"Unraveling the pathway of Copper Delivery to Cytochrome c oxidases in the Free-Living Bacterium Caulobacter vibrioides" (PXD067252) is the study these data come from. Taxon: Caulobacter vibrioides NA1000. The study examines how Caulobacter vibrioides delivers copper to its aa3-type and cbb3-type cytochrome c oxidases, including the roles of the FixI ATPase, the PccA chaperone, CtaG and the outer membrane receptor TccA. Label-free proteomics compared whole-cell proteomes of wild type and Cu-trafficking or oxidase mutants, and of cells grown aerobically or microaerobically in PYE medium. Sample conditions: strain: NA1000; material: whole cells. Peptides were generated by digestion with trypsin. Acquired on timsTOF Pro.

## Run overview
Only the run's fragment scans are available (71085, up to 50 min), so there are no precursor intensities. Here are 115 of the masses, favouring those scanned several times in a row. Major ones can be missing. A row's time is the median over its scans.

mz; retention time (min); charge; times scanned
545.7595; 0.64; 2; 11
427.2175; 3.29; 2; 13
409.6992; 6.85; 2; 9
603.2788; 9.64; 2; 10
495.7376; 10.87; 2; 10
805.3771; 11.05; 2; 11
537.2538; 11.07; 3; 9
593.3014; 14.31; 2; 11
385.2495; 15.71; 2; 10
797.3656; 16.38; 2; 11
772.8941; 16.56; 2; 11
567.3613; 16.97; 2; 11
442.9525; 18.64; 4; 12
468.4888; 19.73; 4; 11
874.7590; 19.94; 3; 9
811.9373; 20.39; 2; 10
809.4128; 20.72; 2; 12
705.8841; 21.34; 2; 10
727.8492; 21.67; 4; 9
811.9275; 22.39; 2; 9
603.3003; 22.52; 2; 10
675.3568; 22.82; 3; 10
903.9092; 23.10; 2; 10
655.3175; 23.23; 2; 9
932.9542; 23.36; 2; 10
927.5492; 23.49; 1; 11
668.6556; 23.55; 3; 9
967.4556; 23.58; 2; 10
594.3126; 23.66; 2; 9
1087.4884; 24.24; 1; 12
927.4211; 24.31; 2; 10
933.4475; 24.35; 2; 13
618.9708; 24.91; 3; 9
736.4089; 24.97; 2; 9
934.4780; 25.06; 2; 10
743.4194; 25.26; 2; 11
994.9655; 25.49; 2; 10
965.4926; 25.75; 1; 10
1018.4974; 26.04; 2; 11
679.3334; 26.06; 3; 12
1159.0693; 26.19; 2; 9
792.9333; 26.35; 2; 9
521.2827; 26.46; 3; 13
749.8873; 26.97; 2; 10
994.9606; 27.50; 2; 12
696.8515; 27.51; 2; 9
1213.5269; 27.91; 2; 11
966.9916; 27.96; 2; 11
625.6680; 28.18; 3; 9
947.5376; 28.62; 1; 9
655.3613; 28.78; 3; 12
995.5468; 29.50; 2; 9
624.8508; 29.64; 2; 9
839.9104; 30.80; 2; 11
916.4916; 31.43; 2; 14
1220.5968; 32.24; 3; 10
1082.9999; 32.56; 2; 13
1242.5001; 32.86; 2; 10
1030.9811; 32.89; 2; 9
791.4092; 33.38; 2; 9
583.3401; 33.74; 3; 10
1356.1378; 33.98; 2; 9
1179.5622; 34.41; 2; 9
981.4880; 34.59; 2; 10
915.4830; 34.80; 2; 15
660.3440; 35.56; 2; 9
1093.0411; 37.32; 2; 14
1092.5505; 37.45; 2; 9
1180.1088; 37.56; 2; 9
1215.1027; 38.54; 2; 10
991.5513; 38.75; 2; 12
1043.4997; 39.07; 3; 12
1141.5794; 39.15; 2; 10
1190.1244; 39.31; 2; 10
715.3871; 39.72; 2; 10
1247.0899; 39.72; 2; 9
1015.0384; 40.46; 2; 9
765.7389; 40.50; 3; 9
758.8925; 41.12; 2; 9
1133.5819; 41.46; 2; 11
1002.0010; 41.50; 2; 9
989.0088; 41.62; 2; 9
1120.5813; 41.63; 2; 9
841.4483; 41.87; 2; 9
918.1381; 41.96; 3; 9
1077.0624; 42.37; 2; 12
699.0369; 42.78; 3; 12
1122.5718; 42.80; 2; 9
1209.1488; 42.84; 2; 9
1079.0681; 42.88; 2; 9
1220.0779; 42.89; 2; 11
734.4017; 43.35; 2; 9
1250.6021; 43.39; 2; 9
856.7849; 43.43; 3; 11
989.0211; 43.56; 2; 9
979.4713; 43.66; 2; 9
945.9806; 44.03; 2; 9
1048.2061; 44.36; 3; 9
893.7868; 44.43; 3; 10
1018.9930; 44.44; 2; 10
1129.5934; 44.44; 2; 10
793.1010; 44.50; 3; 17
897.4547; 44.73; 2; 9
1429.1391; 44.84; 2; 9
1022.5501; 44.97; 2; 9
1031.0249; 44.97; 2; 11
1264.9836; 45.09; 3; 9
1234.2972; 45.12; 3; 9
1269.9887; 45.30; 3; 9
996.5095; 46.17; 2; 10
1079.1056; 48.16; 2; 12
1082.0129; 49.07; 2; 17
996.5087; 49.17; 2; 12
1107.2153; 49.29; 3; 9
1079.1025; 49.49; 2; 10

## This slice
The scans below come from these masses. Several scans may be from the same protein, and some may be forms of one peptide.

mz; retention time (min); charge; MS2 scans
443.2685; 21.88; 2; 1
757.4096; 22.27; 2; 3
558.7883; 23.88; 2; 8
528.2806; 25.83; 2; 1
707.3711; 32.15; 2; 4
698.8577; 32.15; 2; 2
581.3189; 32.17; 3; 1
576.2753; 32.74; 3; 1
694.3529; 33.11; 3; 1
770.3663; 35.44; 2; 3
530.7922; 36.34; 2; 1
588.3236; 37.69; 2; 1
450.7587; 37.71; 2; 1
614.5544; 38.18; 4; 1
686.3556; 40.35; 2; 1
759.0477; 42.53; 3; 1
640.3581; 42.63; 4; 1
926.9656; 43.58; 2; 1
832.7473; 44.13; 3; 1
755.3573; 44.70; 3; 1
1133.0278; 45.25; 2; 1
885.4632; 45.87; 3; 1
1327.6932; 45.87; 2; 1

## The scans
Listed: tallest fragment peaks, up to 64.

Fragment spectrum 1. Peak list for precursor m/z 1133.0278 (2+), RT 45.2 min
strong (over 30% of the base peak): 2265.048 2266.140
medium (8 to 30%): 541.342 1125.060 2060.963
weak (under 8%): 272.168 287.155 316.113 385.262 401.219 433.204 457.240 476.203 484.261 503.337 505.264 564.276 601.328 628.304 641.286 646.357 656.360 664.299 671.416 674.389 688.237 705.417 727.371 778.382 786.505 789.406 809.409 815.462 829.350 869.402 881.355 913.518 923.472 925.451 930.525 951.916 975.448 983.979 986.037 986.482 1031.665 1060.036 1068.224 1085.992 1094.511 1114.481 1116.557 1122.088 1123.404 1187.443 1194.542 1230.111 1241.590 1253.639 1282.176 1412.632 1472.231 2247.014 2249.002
Candidate peptides:
1. GFPVYSDDMTYN[Deamidated]GLYGVLPR	toss-up
Protein: TonB-dependent receptor (CCNA_03023, A0A0H3CAJ6), if the peptide is right
Annotated peaks:
  272.17 y2
  385.26 y3
  401.22 b4
  541.34 y5
  564.28 b5
  881.36 b8
  1253.64 y11
  2060.96 y18
  2265.05 prec

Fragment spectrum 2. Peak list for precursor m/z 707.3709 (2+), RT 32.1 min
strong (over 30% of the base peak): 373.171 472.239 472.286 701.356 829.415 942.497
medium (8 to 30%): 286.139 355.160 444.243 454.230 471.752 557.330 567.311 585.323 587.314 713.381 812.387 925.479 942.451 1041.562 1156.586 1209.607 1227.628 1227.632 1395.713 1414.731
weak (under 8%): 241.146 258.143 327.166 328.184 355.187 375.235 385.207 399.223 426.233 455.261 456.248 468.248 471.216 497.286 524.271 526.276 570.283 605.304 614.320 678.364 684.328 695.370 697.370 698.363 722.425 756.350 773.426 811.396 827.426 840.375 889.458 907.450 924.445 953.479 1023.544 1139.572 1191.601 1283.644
Candidate peptides:
1. SVADVLQNDPTVR	near certain
Protein: TonB-dependent receptor (CCNA_03023, A0A0H3CAJ6)
Annotated peaks:
  258.14 b3
  286.14 VAD internal
  328.18 DVL internal
  355.16 b4-H2O
  373.17 b4
  375.24 y3
  385.21 VADV internal
  399.22 ADVL internal
  444.24 a5
  454.23 b5-H2O
  455.26 y4-NH3
  456.25 DVLQ internal
  471.22 LQND internal
  471.75 y8 2+
  472.24 b5
  472.29 y4
  557.33 a6
  567.31 b6-H2O
  570.28 y5-NH3
  585.32 b6
  587.31 y5
  614.32 y11 2+
  684.33 y6-NH3
  695.37 b7-H2O
  698.36 prec-H2O 2+
  701.36 y6
  713.38 b7
  812.39 y7-NH3
  827.43 b8
  829.42 y7
  924.45 b9-H2O
  925.48 y8-NH3
  942.45 b9
  942.50 y8
  1041.56 y9
  1139.57 y10-NH3
  1156.59 y10
  1227.63 y11

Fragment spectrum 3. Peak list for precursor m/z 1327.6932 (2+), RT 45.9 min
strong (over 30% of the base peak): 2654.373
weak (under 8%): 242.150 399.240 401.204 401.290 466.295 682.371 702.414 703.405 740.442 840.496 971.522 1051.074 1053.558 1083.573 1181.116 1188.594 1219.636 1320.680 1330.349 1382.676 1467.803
Candidate peptides:
1. VGLLGALDTMDTPFAVTSYTEALIR	very likely
Protein: TonB-dependent receptor (CCNA_03023, A0A0H3CAJ6)
Annotated peaks:
  401.29 y3
  702.41 y6
  840.50 b9
  971.52 b10
  1053.56 y9
  1467.80 y13
  2654.37 prec

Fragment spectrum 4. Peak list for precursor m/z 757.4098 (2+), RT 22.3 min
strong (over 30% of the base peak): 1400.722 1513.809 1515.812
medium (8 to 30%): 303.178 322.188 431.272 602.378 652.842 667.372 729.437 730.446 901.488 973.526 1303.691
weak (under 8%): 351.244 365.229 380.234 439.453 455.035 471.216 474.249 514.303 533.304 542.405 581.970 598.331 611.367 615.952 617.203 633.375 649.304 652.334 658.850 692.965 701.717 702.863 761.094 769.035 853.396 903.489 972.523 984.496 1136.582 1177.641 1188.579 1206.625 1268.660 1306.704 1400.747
Candidate peptides:
1. LPPAYAGDQVAKGAR	near certain
Protein: TonB-dependent receptor (CCNA_03023, A0A0H3CAJ6)
Annotated peaks:
  303.18 y3
  365.23 y7 2+
  431.27 y4
  652.33 y13 2+
  729.44 y7
  901.49 y9
  972.52 y10
  1206.63 y12
  1268.66 b13
  1303.69 y13
  1400.72 y14
  1513.81 prec

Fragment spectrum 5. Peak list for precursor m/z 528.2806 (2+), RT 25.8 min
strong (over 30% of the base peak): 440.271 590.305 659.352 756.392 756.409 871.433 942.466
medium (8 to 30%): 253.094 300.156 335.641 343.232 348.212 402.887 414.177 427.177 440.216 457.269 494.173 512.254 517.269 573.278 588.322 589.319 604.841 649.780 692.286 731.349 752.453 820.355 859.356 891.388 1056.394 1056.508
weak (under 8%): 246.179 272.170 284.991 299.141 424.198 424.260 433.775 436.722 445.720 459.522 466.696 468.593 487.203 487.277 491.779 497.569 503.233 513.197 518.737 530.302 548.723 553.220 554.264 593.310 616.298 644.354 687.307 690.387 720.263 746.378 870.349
Candidate peptides:
1. LADPAMNPVK	near certain
Protein: M28-family zinc peptidase (CCNA_02662, A0A0H3CB63)
Annotated peaks:
  246.18 y2
  300.16 b3
  343.23 y3
  414.18 PAMN internal
  457.27 y4
  588.32 y5
  659.35 y6
  756.41 y7
  871.43 y8
  942.47 y9

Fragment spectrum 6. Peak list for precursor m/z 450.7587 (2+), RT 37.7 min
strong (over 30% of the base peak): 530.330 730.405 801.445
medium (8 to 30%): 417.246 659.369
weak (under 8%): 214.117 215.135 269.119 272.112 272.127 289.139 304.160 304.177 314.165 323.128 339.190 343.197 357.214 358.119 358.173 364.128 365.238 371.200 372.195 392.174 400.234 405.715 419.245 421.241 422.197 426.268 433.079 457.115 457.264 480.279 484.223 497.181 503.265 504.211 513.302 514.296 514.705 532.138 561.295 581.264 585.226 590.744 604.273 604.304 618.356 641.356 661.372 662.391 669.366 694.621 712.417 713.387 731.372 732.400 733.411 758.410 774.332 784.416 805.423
Candidate peptides:
1. VAAELIER	near certain
Protein: TonB-dependent receptor (CCNA_03023, A0A0H3CAJ6)
Annotated peaks:
  304.16 y2
  417.25 y3
  513.30 y4-NH3
  530.33 y4
  641.36 y5-H2O
  659.37 y5
  713.39 y6-NH3
  730.41 y6
  784.42 y7-NH3
  801.45 y7

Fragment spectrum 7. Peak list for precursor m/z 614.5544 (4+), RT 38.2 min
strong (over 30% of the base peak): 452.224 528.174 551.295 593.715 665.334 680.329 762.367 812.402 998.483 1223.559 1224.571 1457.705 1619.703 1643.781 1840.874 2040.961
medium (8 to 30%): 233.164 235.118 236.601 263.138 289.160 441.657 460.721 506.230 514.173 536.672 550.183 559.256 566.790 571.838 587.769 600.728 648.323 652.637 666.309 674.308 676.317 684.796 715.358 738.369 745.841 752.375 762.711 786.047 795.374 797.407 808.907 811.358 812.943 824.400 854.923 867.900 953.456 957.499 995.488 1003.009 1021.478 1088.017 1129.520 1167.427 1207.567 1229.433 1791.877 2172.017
Candidate peptides:
1. VALMADKLDHHPEWFNVYNR	near certain
Protein: Putative pterin-4-alpha-carbinolamine dehydratase (CCNA_00245, B8GYB5)
Annotated peaks:
  235.12 HP internal
  263.14 VY internal
  289.16 y2
  452.22 y3
  551.30 y4
  665.33 y5
  762.37 y18 3+
  786.05 y19 3+
  795.37 y6-NH3
  812.40 y6
  957.50 b9
  998.48 y7
  1207.57 y9-NH3
  1224.57 y9
  1457.71 b13
  1643.78 b14
  2040.96 y16
  2172.02 y17

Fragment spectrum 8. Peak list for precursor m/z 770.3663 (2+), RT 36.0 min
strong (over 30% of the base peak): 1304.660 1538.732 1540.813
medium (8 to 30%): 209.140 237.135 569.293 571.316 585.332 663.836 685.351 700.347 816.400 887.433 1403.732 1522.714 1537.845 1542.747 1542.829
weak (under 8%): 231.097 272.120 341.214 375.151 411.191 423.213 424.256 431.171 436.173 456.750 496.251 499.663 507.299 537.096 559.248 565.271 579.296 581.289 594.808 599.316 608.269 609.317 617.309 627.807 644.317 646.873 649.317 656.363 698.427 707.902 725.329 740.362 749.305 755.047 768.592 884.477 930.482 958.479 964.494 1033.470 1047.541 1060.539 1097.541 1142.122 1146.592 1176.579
Candidate peptides:
1. GEFFTAAMNPAQAGK	very likely
Protein: M28-family zinc peptidase (CCNA_02662, A0A0H3CB63)
Annotated peaks:
  571.32 y6
  685.35 y7
  816.40 y8
  887.43 y9
  958.48 y10

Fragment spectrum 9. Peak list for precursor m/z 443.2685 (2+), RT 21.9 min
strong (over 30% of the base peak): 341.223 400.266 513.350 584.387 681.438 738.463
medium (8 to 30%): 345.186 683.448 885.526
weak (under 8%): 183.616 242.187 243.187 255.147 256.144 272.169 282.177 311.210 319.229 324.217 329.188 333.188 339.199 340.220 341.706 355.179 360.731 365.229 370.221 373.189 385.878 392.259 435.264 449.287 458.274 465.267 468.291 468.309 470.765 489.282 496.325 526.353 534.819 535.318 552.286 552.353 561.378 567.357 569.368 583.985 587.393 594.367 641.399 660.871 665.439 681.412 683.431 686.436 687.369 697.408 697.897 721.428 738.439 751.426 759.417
Candidate peptides:
1. FGPALKPR	near certain
Protein: DUF4350 domain-containing protein (CCNA_00600, A0A0H3C665)
Annotated peaks:
  242.19 LK internal
  255.15 y2-NH3
  272.17 y2
  341.22 y6 2+
  355.18 b4-H2O
  373.19 b4
  400.27 y3
  496.33 y4-NH3
  513.35 y4
  567.36 y5-NH3
  584.39 y5
  681.44 y6
  721.43 y7-NH3
  738.46 y7
  885.53 prec

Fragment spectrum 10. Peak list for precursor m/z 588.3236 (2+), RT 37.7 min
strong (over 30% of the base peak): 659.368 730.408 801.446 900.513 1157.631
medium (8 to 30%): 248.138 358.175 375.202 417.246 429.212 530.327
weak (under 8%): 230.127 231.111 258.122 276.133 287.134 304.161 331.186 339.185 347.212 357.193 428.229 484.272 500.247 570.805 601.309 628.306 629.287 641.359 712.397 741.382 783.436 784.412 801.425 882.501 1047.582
Against scan 6, the neutral mass is about 275.13 Da heavier. The peaks in common include scan 6's y2, y3, y4, y5, y6 and y7.
Candidate peptides:
1. QFVAAELIER	near certain
Protein: TonB-dependent receptor (CCNA_03023, A0A0H3CAJ6)
Annotated peaks:
  248.14 a2
  258.12 b2-H2O
  276.13 b2
  287.13 y2-NH3
  304.16 y2
  357.19 b3-H2O
  358.18 b3-NH3
  375.20 b3
  417.25 y3
  428.23 b4-H2O
  429.21 b4-NH3
  500.25 b5-NH3
  530.33 y4
  628.31 b6-H2O
  629.29 b6-NH3
  641.36 y5-H2O
  659.37 y5
  712.40 y6-H2O
  730.41 y6
  783.44 y7-H2O
  784.41 y7-NH3
  801.45 y7
  882.50 y8-H2O
  900.51 y8
  1047.58 y9

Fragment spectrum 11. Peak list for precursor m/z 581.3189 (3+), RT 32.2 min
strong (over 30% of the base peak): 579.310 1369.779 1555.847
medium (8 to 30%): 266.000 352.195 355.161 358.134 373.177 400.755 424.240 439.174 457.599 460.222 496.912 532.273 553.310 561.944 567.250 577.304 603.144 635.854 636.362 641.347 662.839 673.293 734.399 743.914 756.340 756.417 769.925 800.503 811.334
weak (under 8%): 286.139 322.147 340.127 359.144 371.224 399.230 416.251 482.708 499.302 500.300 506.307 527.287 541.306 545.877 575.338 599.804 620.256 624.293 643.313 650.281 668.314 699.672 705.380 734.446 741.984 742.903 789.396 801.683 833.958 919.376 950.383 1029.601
Against scan 2, this peptide measures about 328.21 Da heavier. Recurring here: scan 2's b4. Moved by the same mass, divided by the ion's charge: that scan's y4 to 800.50 (y7 here), y8 2+ to 635.85 (y11 2+ here), y9 to 1369.78 (y12 here), y11 to 1555.85 (y14 here).
Candidate peptides:
1. SVADVLQNDPTVRVTK	very likely
Protein: TonB-dependent receptor (CCNA_03023, A0A0H3CAJ6)
Annotated peaks:
  286.14 VAD internal
  355.16 b4-H2O
  358.13 QND internal
  373.18 b4
  400.76 y7 2+
  579.31 y10 2+
  635.85 y11 2+
  734.40 y13-NH3 2+
  742.90 y13 2+
  769.93 y14-NH3 2+
  800.50 y7
  1369.78 y12
  1555.85 y14

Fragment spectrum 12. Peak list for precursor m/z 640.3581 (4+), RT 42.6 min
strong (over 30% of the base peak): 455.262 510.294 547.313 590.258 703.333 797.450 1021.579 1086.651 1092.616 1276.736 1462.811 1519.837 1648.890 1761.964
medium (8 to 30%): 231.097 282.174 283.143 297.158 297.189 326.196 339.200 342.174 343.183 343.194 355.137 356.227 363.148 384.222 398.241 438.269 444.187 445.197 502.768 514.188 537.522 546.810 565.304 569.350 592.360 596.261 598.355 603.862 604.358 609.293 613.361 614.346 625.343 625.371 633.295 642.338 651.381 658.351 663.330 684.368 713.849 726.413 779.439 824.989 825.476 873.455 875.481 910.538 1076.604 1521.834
Candidate peptides:
1. IGAAAAITQLEGWAIAPNHKDAIVK	very likely
Protein: Putative pterin-4-alpha-carbinolamine dehydratase (CCNA_00245, B8GYB5)
Annotated peaks:
  356.23 a5
  384.22 b5
  444.19 EGWA internal
  455.26 b6
  546.81 y10 2+
  651.38 b8-H2O
  779.44 b9-H2O
  797.45 b9
  910.54 b10
  1021.58 y9
  1092.62 y10
  1276.74 y12
  1462.81 y13
  1519.84 y14
  1648.89 y15
  1761.96 y16

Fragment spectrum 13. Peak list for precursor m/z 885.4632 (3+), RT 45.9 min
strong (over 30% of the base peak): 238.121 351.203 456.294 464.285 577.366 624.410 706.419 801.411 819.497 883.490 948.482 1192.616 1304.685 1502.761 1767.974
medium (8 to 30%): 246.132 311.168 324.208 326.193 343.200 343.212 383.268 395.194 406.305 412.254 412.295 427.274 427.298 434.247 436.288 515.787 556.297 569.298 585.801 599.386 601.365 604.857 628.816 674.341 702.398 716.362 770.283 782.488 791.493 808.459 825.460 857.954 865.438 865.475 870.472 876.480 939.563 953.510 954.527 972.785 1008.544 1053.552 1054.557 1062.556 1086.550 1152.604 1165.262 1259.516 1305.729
Candidate peptides:
1. VGLLGALDTMDTPFAVTSYTEALIR	very likely
Protein: TonB-dependent receptor (CCNA_03023, A0A0H3CAJ6)
Annotated peaks:
  343.20 y6-NH3 2+
  383.27 b4
  601.37 y5
  624.41 b7
  865.48 y7
  953.51 b10-H2O
  1053.55 y9
  1086.55 b11
  1152.60 y10
  1502.76 b15

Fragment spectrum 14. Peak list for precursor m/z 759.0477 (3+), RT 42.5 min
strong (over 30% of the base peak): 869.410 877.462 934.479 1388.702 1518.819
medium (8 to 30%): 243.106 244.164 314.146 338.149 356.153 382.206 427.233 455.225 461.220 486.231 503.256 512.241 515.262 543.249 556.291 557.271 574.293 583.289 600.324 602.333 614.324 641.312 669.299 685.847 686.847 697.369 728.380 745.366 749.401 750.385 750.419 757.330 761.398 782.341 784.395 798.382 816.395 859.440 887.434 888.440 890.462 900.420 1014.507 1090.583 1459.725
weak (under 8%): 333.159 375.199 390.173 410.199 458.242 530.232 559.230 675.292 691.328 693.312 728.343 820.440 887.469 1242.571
Candidate peptides:
1. GANAFLNGAAPGGSGVGGAFNLMPK	near certain
Protein: TonB-dependent receptor (CCNA_03023, A0A0H3CAJ6)
Annotated peaks:
  243.11 b3
  244.16 y2
  314.15 b4
  356.15 PGGSG internal
  375.20 y3
  455.23 PGGSGV internal
  461.22 b5
  556.29 b6-H2O
  557.27 b6-NH3
  574.29 b6
  602.33 y5
  685.85 y15-H2O 2+
  728.34 b8-NH3
  745.37 b8
  749.40 y6
  798.38 b9-H2O
  816.40 b9
  820.44 y7
  859.44 a10
  869.41 b10-H2O
  877.46 y8
  887.43 b10
  934.48 y9
  1090.58 y11
  1242.57 b15
  1388.70 y15
  1459.73 y16

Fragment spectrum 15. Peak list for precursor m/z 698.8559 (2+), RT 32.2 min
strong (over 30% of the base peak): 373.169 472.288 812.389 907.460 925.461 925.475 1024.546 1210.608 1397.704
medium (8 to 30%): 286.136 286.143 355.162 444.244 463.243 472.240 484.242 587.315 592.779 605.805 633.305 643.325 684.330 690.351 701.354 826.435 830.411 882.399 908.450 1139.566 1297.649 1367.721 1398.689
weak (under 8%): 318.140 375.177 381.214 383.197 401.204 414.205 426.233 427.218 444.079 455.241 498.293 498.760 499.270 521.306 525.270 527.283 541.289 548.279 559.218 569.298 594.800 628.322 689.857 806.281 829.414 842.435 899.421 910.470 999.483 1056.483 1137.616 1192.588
Candidate peptides: no peptide assigned

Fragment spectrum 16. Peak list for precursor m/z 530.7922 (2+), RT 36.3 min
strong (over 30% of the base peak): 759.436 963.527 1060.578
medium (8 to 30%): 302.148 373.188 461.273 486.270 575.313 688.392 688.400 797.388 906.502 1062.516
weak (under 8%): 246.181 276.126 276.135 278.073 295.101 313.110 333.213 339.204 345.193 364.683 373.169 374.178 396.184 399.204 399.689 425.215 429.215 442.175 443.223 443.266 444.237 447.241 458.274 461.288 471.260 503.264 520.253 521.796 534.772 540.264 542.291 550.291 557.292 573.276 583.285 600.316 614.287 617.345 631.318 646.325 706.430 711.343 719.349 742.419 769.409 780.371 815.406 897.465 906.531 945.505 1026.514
Candidate peptides:
1. PGFALNQSVK	near certain
Protein: M28-family zinc peptidase (CCNA_02662, A0A0H3CB63)
Annotated peaks:
  246.18 y2
  276.14 GFA internal
  302.15 b3
  333.21 y3
  345.19 a4
  373.19 b4
  443.22 LNQS internal
  443.27 y4-H2O
  458.27 a5
  461.27 y4
  486.27 b5
  575.31 y5
  583.29 b6-NH3
  600.32 b6
  688.40 y6
  711.34 b7-NH3
  742.42 y7-NH3
  759.44 y7
  797.39 b8-H2O
  815.41 b8
  906.50 y8
  945.51 y9-H2O
  963.53 y9
  1060.58 prec

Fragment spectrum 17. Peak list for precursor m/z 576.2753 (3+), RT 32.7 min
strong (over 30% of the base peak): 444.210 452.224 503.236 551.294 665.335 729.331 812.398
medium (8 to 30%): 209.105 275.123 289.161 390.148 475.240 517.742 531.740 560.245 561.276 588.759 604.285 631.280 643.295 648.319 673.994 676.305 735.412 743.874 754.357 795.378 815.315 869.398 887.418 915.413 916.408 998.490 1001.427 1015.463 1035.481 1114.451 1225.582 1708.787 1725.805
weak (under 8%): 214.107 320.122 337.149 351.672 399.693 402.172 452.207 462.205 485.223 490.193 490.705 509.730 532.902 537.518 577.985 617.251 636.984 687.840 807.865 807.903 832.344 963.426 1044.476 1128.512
Compared with scan 7, the neutral mass is about 728.38 Da lighter. The peaks in common include that scan's y2, y3, y4, y5, y6 and y7. Shifted by that mass: that scan's b13 to 729.33 (b6 here), b14 to 915.41 (b7 here).
Candidate peptides:
1. LDHHPEWFNVYNR	near certain
Protein: Putative pterin-4-alpha-carbinolamine dehydratase (CCNA_00245, B8GYB5)
Annotated peaks:
  275.12 HH internal
  289.16 y2
  390.15 DHH internal
  452.22 y3
  475.24 a4
  485.22 b4-H2O
  503.24 b4
  531.74 b8 2+
  551.29 y4
  588.76 b9 2+
  604.29 y9-NH3 2+
  648.32 y5-NH3
  665.34 y5
  729.33 b6
  795.38 y6-NH3
  812.40 y6
  887.42 a7
  915.41 b7
  998.49 y7
  1044.48 b8-H2O

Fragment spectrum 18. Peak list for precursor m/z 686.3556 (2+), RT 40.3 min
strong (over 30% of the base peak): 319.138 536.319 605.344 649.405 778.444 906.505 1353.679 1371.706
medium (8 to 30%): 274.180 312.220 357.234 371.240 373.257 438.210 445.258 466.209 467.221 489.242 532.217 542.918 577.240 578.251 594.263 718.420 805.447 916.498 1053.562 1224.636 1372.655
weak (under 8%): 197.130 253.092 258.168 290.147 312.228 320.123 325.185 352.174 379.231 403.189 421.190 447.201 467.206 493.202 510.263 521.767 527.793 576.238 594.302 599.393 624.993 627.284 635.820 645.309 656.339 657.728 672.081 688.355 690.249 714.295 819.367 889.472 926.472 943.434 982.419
Candidate peptides:
1. FGNFQELYVVR	near certain
Protein: TonB-dependent receptor (CCNA_03023, A0A0H3CAJ6)
Annotated peaks:
  319.14 b3
  373.26 y3
  438.21 a4
  447.20 GNFQ internal
  466.21 b4
  536.32 y4
  577.24 b5-NH3
  594.26 b5
  649.41 y5
  778.44 y6
  819.37 b7-NH3
  889.47 y7-NH3
  906.51 y7
  982.42 b8-NH3
  1053.56 y8
  1224.64 y10
  1371.71 prec

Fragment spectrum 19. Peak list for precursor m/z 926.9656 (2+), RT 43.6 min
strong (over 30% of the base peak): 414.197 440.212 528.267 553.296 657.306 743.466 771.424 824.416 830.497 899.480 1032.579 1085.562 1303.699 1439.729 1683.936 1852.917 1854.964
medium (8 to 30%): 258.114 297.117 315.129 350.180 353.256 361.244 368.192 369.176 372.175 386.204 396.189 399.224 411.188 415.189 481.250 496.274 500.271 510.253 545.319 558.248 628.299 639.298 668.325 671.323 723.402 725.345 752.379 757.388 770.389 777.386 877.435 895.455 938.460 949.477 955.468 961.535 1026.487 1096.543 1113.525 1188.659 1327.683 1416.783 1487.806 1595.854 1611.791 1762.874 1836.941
Candidate peptides:
1. EQGVPFVFATGYGDLPR	very likely
Protein: Response regulator receiver domain protein (CCNA_00666, A0A0H3C5Z8)
Annotated peaks:
  297.12 b3-H2O
  315.13 b3
  386.20 a4
  396.19 b4-H2O
  414.20 b4
  757.39 b7
  777.39 y7
  949.48 y9
  1096.54 y10
  1439.73 y13
  1852.92 prec

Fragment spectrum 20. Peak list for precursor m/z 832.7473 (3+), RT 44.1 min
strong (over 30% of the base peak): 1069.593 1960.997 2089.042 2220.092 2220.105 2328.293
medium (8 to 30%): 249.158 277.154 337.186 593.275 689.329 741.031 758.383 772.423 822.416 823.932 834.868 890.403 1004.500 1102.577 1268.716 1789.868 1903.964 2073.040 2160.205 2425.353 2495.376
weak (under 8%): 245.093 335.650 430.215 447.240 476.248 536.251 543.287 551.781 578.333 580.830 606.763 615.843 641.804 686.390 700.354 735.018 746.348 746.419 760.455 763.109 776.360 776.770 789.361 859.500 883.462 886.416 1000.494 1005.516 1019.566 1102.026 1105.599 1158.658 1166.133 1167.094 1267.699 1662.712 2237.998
Candidate peptides:
1. YLMQGLFQDGQIVLTYNHAER	near certain
Protein: 4-deoxy-L-threo-5-hexosulose-uronate ketol-isomerase (kduI, B8H5V5)
Annotated peaks:
  249.16 a2
  277.15 b2
  536.25 b4
  551.78 y9 2+
  593.28 b5
  689.33 b6-NH3
  758.38 y13 2+
  789.36 y6
  822.42 y14 2+
  890.40 y7
  1102.03 y19-NH3 2+
  1102.58 y9
  1167.09 y20 2+
  1903.96 y16
  1961.00 y17
  2089.04 y18
  2220.09 y19
Further peaks fit a co-eluting peptide: APPAPIAQILDAAPTPSIAVSPDRK, 3+, precursor 832.80. Ions: b4 337.19, b8 746.42, b9 859.50, y10 1069.59, b12 1158.66, y12 1267.70, y21 2160.21, y23 2328.29, y24 2425.35

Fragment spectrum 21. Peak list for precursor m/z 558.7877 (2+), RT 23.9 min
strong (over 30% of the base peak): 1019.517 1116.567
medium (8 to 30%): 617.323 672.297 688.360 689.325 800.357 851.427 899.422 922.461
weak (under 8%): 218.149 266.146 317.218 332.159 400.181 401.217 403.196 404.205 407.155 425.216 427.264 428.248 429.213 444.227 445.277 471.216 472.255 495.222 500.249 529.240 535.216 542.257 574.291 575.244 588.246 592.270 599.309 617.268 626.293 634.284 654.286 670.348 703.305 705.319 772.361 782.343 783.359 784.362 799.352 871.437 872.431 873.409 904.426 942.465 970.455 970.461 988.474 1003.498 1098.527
Candidate peptides:
1. PPAYAGDQVAK	near certain
Protein: TonB-dependent receptor (CCNA_03023, A0A0H3CAJ6)
Annotated peaks:
  218.15 y2
  266.15 b3
  317.22 y3
  332.16 PAY internal
  400.18 GDQV internal
  401.22 a4
  403.20 PAYA internal
  407.16 YAGD internal
  427.26 y4-H2O
  428.25 y4-NH3
  429.21 b4
  445.28 y4
  472.26 a5
  500.25 b5
  575.24 PAYAGD internal
  599.31 y6-H2O
  617.32 y6
  654.29 b7-H2O
  670.35 y7-H2O
  672.30 b7
  688.36 y7
  772.36 a8
  782.34 b8-H2O
  800.36 b8
  851.43 y8
  899.42 b9
  922.46 y9
  942.47 a10
  970.46 b10
  1019.52 y10
  1116.57 prec

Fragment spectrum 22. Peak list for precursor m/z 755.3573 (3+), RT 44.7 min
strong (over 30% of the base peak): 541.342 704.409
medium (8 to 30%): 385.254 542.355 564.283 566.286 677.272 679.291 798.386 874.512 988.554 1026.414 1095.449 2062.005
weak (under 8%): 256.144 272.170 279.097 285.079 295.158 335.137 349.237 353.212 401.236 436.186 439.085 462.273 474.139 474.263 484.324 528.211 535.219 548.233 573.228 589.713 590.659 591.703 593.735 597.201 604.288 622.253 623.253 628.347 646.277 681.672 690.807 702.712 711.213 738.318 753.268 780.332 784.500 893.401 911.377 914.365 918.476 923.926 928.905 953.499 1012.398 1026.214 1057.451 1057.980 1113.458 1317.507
Candidate peptides:
1. GFPVYSDDMTYNGLYGVLPR	near certain
Protein: TonB-dependent receptor (CCNA_03023, A0A0H3CAJ6)
Annotated peaks:
  272.17 y2
  335.14 YNG internal
  385.25 y3
  484.32 y4
  541.34 y5
  564.28 b5
  677.27 PVYSDD internal
  704.41 y6
  798.39 y14-H2O 2+
  874.51 y8
  923.93 y16-NH3 2+
  988.55 y9
  1012.40 b9
  1095.45 b10-H2O
  1113.46 b10

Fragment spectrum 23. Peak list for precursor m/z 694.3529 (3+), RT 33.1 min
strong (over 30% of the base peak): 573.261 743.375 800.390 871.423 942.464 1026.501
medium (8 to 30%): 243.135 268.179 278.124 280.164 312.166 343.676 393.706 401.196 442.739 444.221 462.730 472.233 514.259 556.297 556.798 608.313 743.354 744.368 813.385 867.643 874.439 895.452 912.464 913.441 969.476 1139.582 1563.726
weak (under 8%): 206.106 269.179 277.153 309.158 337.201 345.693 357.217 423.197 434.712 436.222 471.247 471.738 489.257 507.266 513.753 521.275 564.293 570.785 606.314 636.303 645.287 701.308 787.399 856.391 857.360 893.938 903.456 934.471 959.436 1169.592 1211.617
Candidate peptides: no peptide assigned

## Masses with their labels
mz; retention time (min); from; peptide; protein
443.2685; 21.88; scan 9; FGPALKPR; DUF4350 domain-containing protein (A0A0H3C665)
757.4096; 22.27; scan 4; LPPAYAGDQVAKGAR; TonB-dependent receptor (A0A0H3CAJ6)
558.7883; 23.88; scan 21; PPAYAGDQVAK; TonB-dependent receptor (A0A0H3CAJ6)
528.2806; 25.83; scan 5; LADPAMNPVK; M28-family zinc peptidase (A0A0H3CB63)
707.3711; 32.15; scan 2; SVADVLQNDPTVR; TonB-dependent receptor (A0A0H3CAJ6)
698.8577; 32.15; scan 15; unknown; -
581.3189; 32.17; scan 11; SVADVLQNDPTVRVTK; TonB-dependent receptor (A0A0H3CAJ6)
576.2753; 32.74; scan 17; LDHHPEWFNVYNR; CCNA_00245
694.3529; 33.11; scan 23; unknown; -
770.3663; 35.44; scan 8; GEFFTAAMNPAQAGK; M28-family zinc peptidase (A0A0H3CB63)
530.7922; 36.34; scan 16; PGFALNQSVK; M28-family zinc peptidase (A0A0H3CB63)
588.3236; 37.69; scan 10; QFVAAELIER; TonB-dependent receptor (A0A0H3CAJ6)
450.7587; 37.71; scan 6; VAAELIER; TonB-dependent receptor (A0A0H3CAJ6)
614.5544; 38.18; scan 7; VALMADKLDHHPEWFNVYNR; CCNA_00245
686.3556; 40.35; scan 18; FGNFQELYVVR; TonB-dependent receptor (A0A0H3CAJ6)
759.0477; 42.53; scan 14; GANAFLNGAAPGGSGVGGAFNLMPK; TonB-dependent receptor (A0A0H3CAJ6)
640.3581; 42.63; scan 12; IGAAAAITQLEGWAIAPNHKDAIVK; CCNA_00245
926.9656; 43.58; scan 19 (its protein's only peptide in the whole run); EQGVPFVFATGYGDLPR; Response regulator receiver domain protein (A0A0H3C5Z8) (rests on one peptide)
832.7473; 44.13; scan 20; YLMQGLFQDGQIVLTYNHAER; kduI
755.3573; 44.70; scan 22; GFPVYSDDMTYNGLYGVLPR; TonB-dependent receptor (A0A0H3CAJ6)
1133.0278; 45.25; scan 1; GFPVYSDDMTYN[Deamidated]GLYGVLPR (uncertain); TonB-dependent receptor (A0A0H3CAJ6), if the peptide is right
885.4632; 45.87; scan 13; VGLLGALDTMDTPFAVTSYTEALIR; TonB-dependent receptor (A0A0H3CAJ6)
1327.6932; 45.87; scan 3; VGLLGALDTMDTPFAVTSYTEALIR; TonB-dependent receptor (A0A0H3CAJ6)

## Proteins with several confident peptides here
- Scans 2, 3, 4, 6, 10, 11, 13, 14, 18, 21 and 22: 10 peptides of TonB-dependent receptor (CCNA_03023, A0A0H3CAJ6). These scans cover residues 44-83, 89-104, 106-146 and 152-176 of its 721 residues. Scan 1 may belong here too.
- Scans 5, 8 and 16: 3 peptides of M28-family zinc peptidase (CCNA_02662, A0A0H3CB63). These scans cover residues 221-245 and 268-277 of its 534 residues.
- Scans 7, 12 and 17: 3 peptides of Putative pterin-4-alpha-carbinolamine dehydratase (CCNA_00245, B8GYB5). These scans cover residues 6-30 and 47-66 of its 94 residues.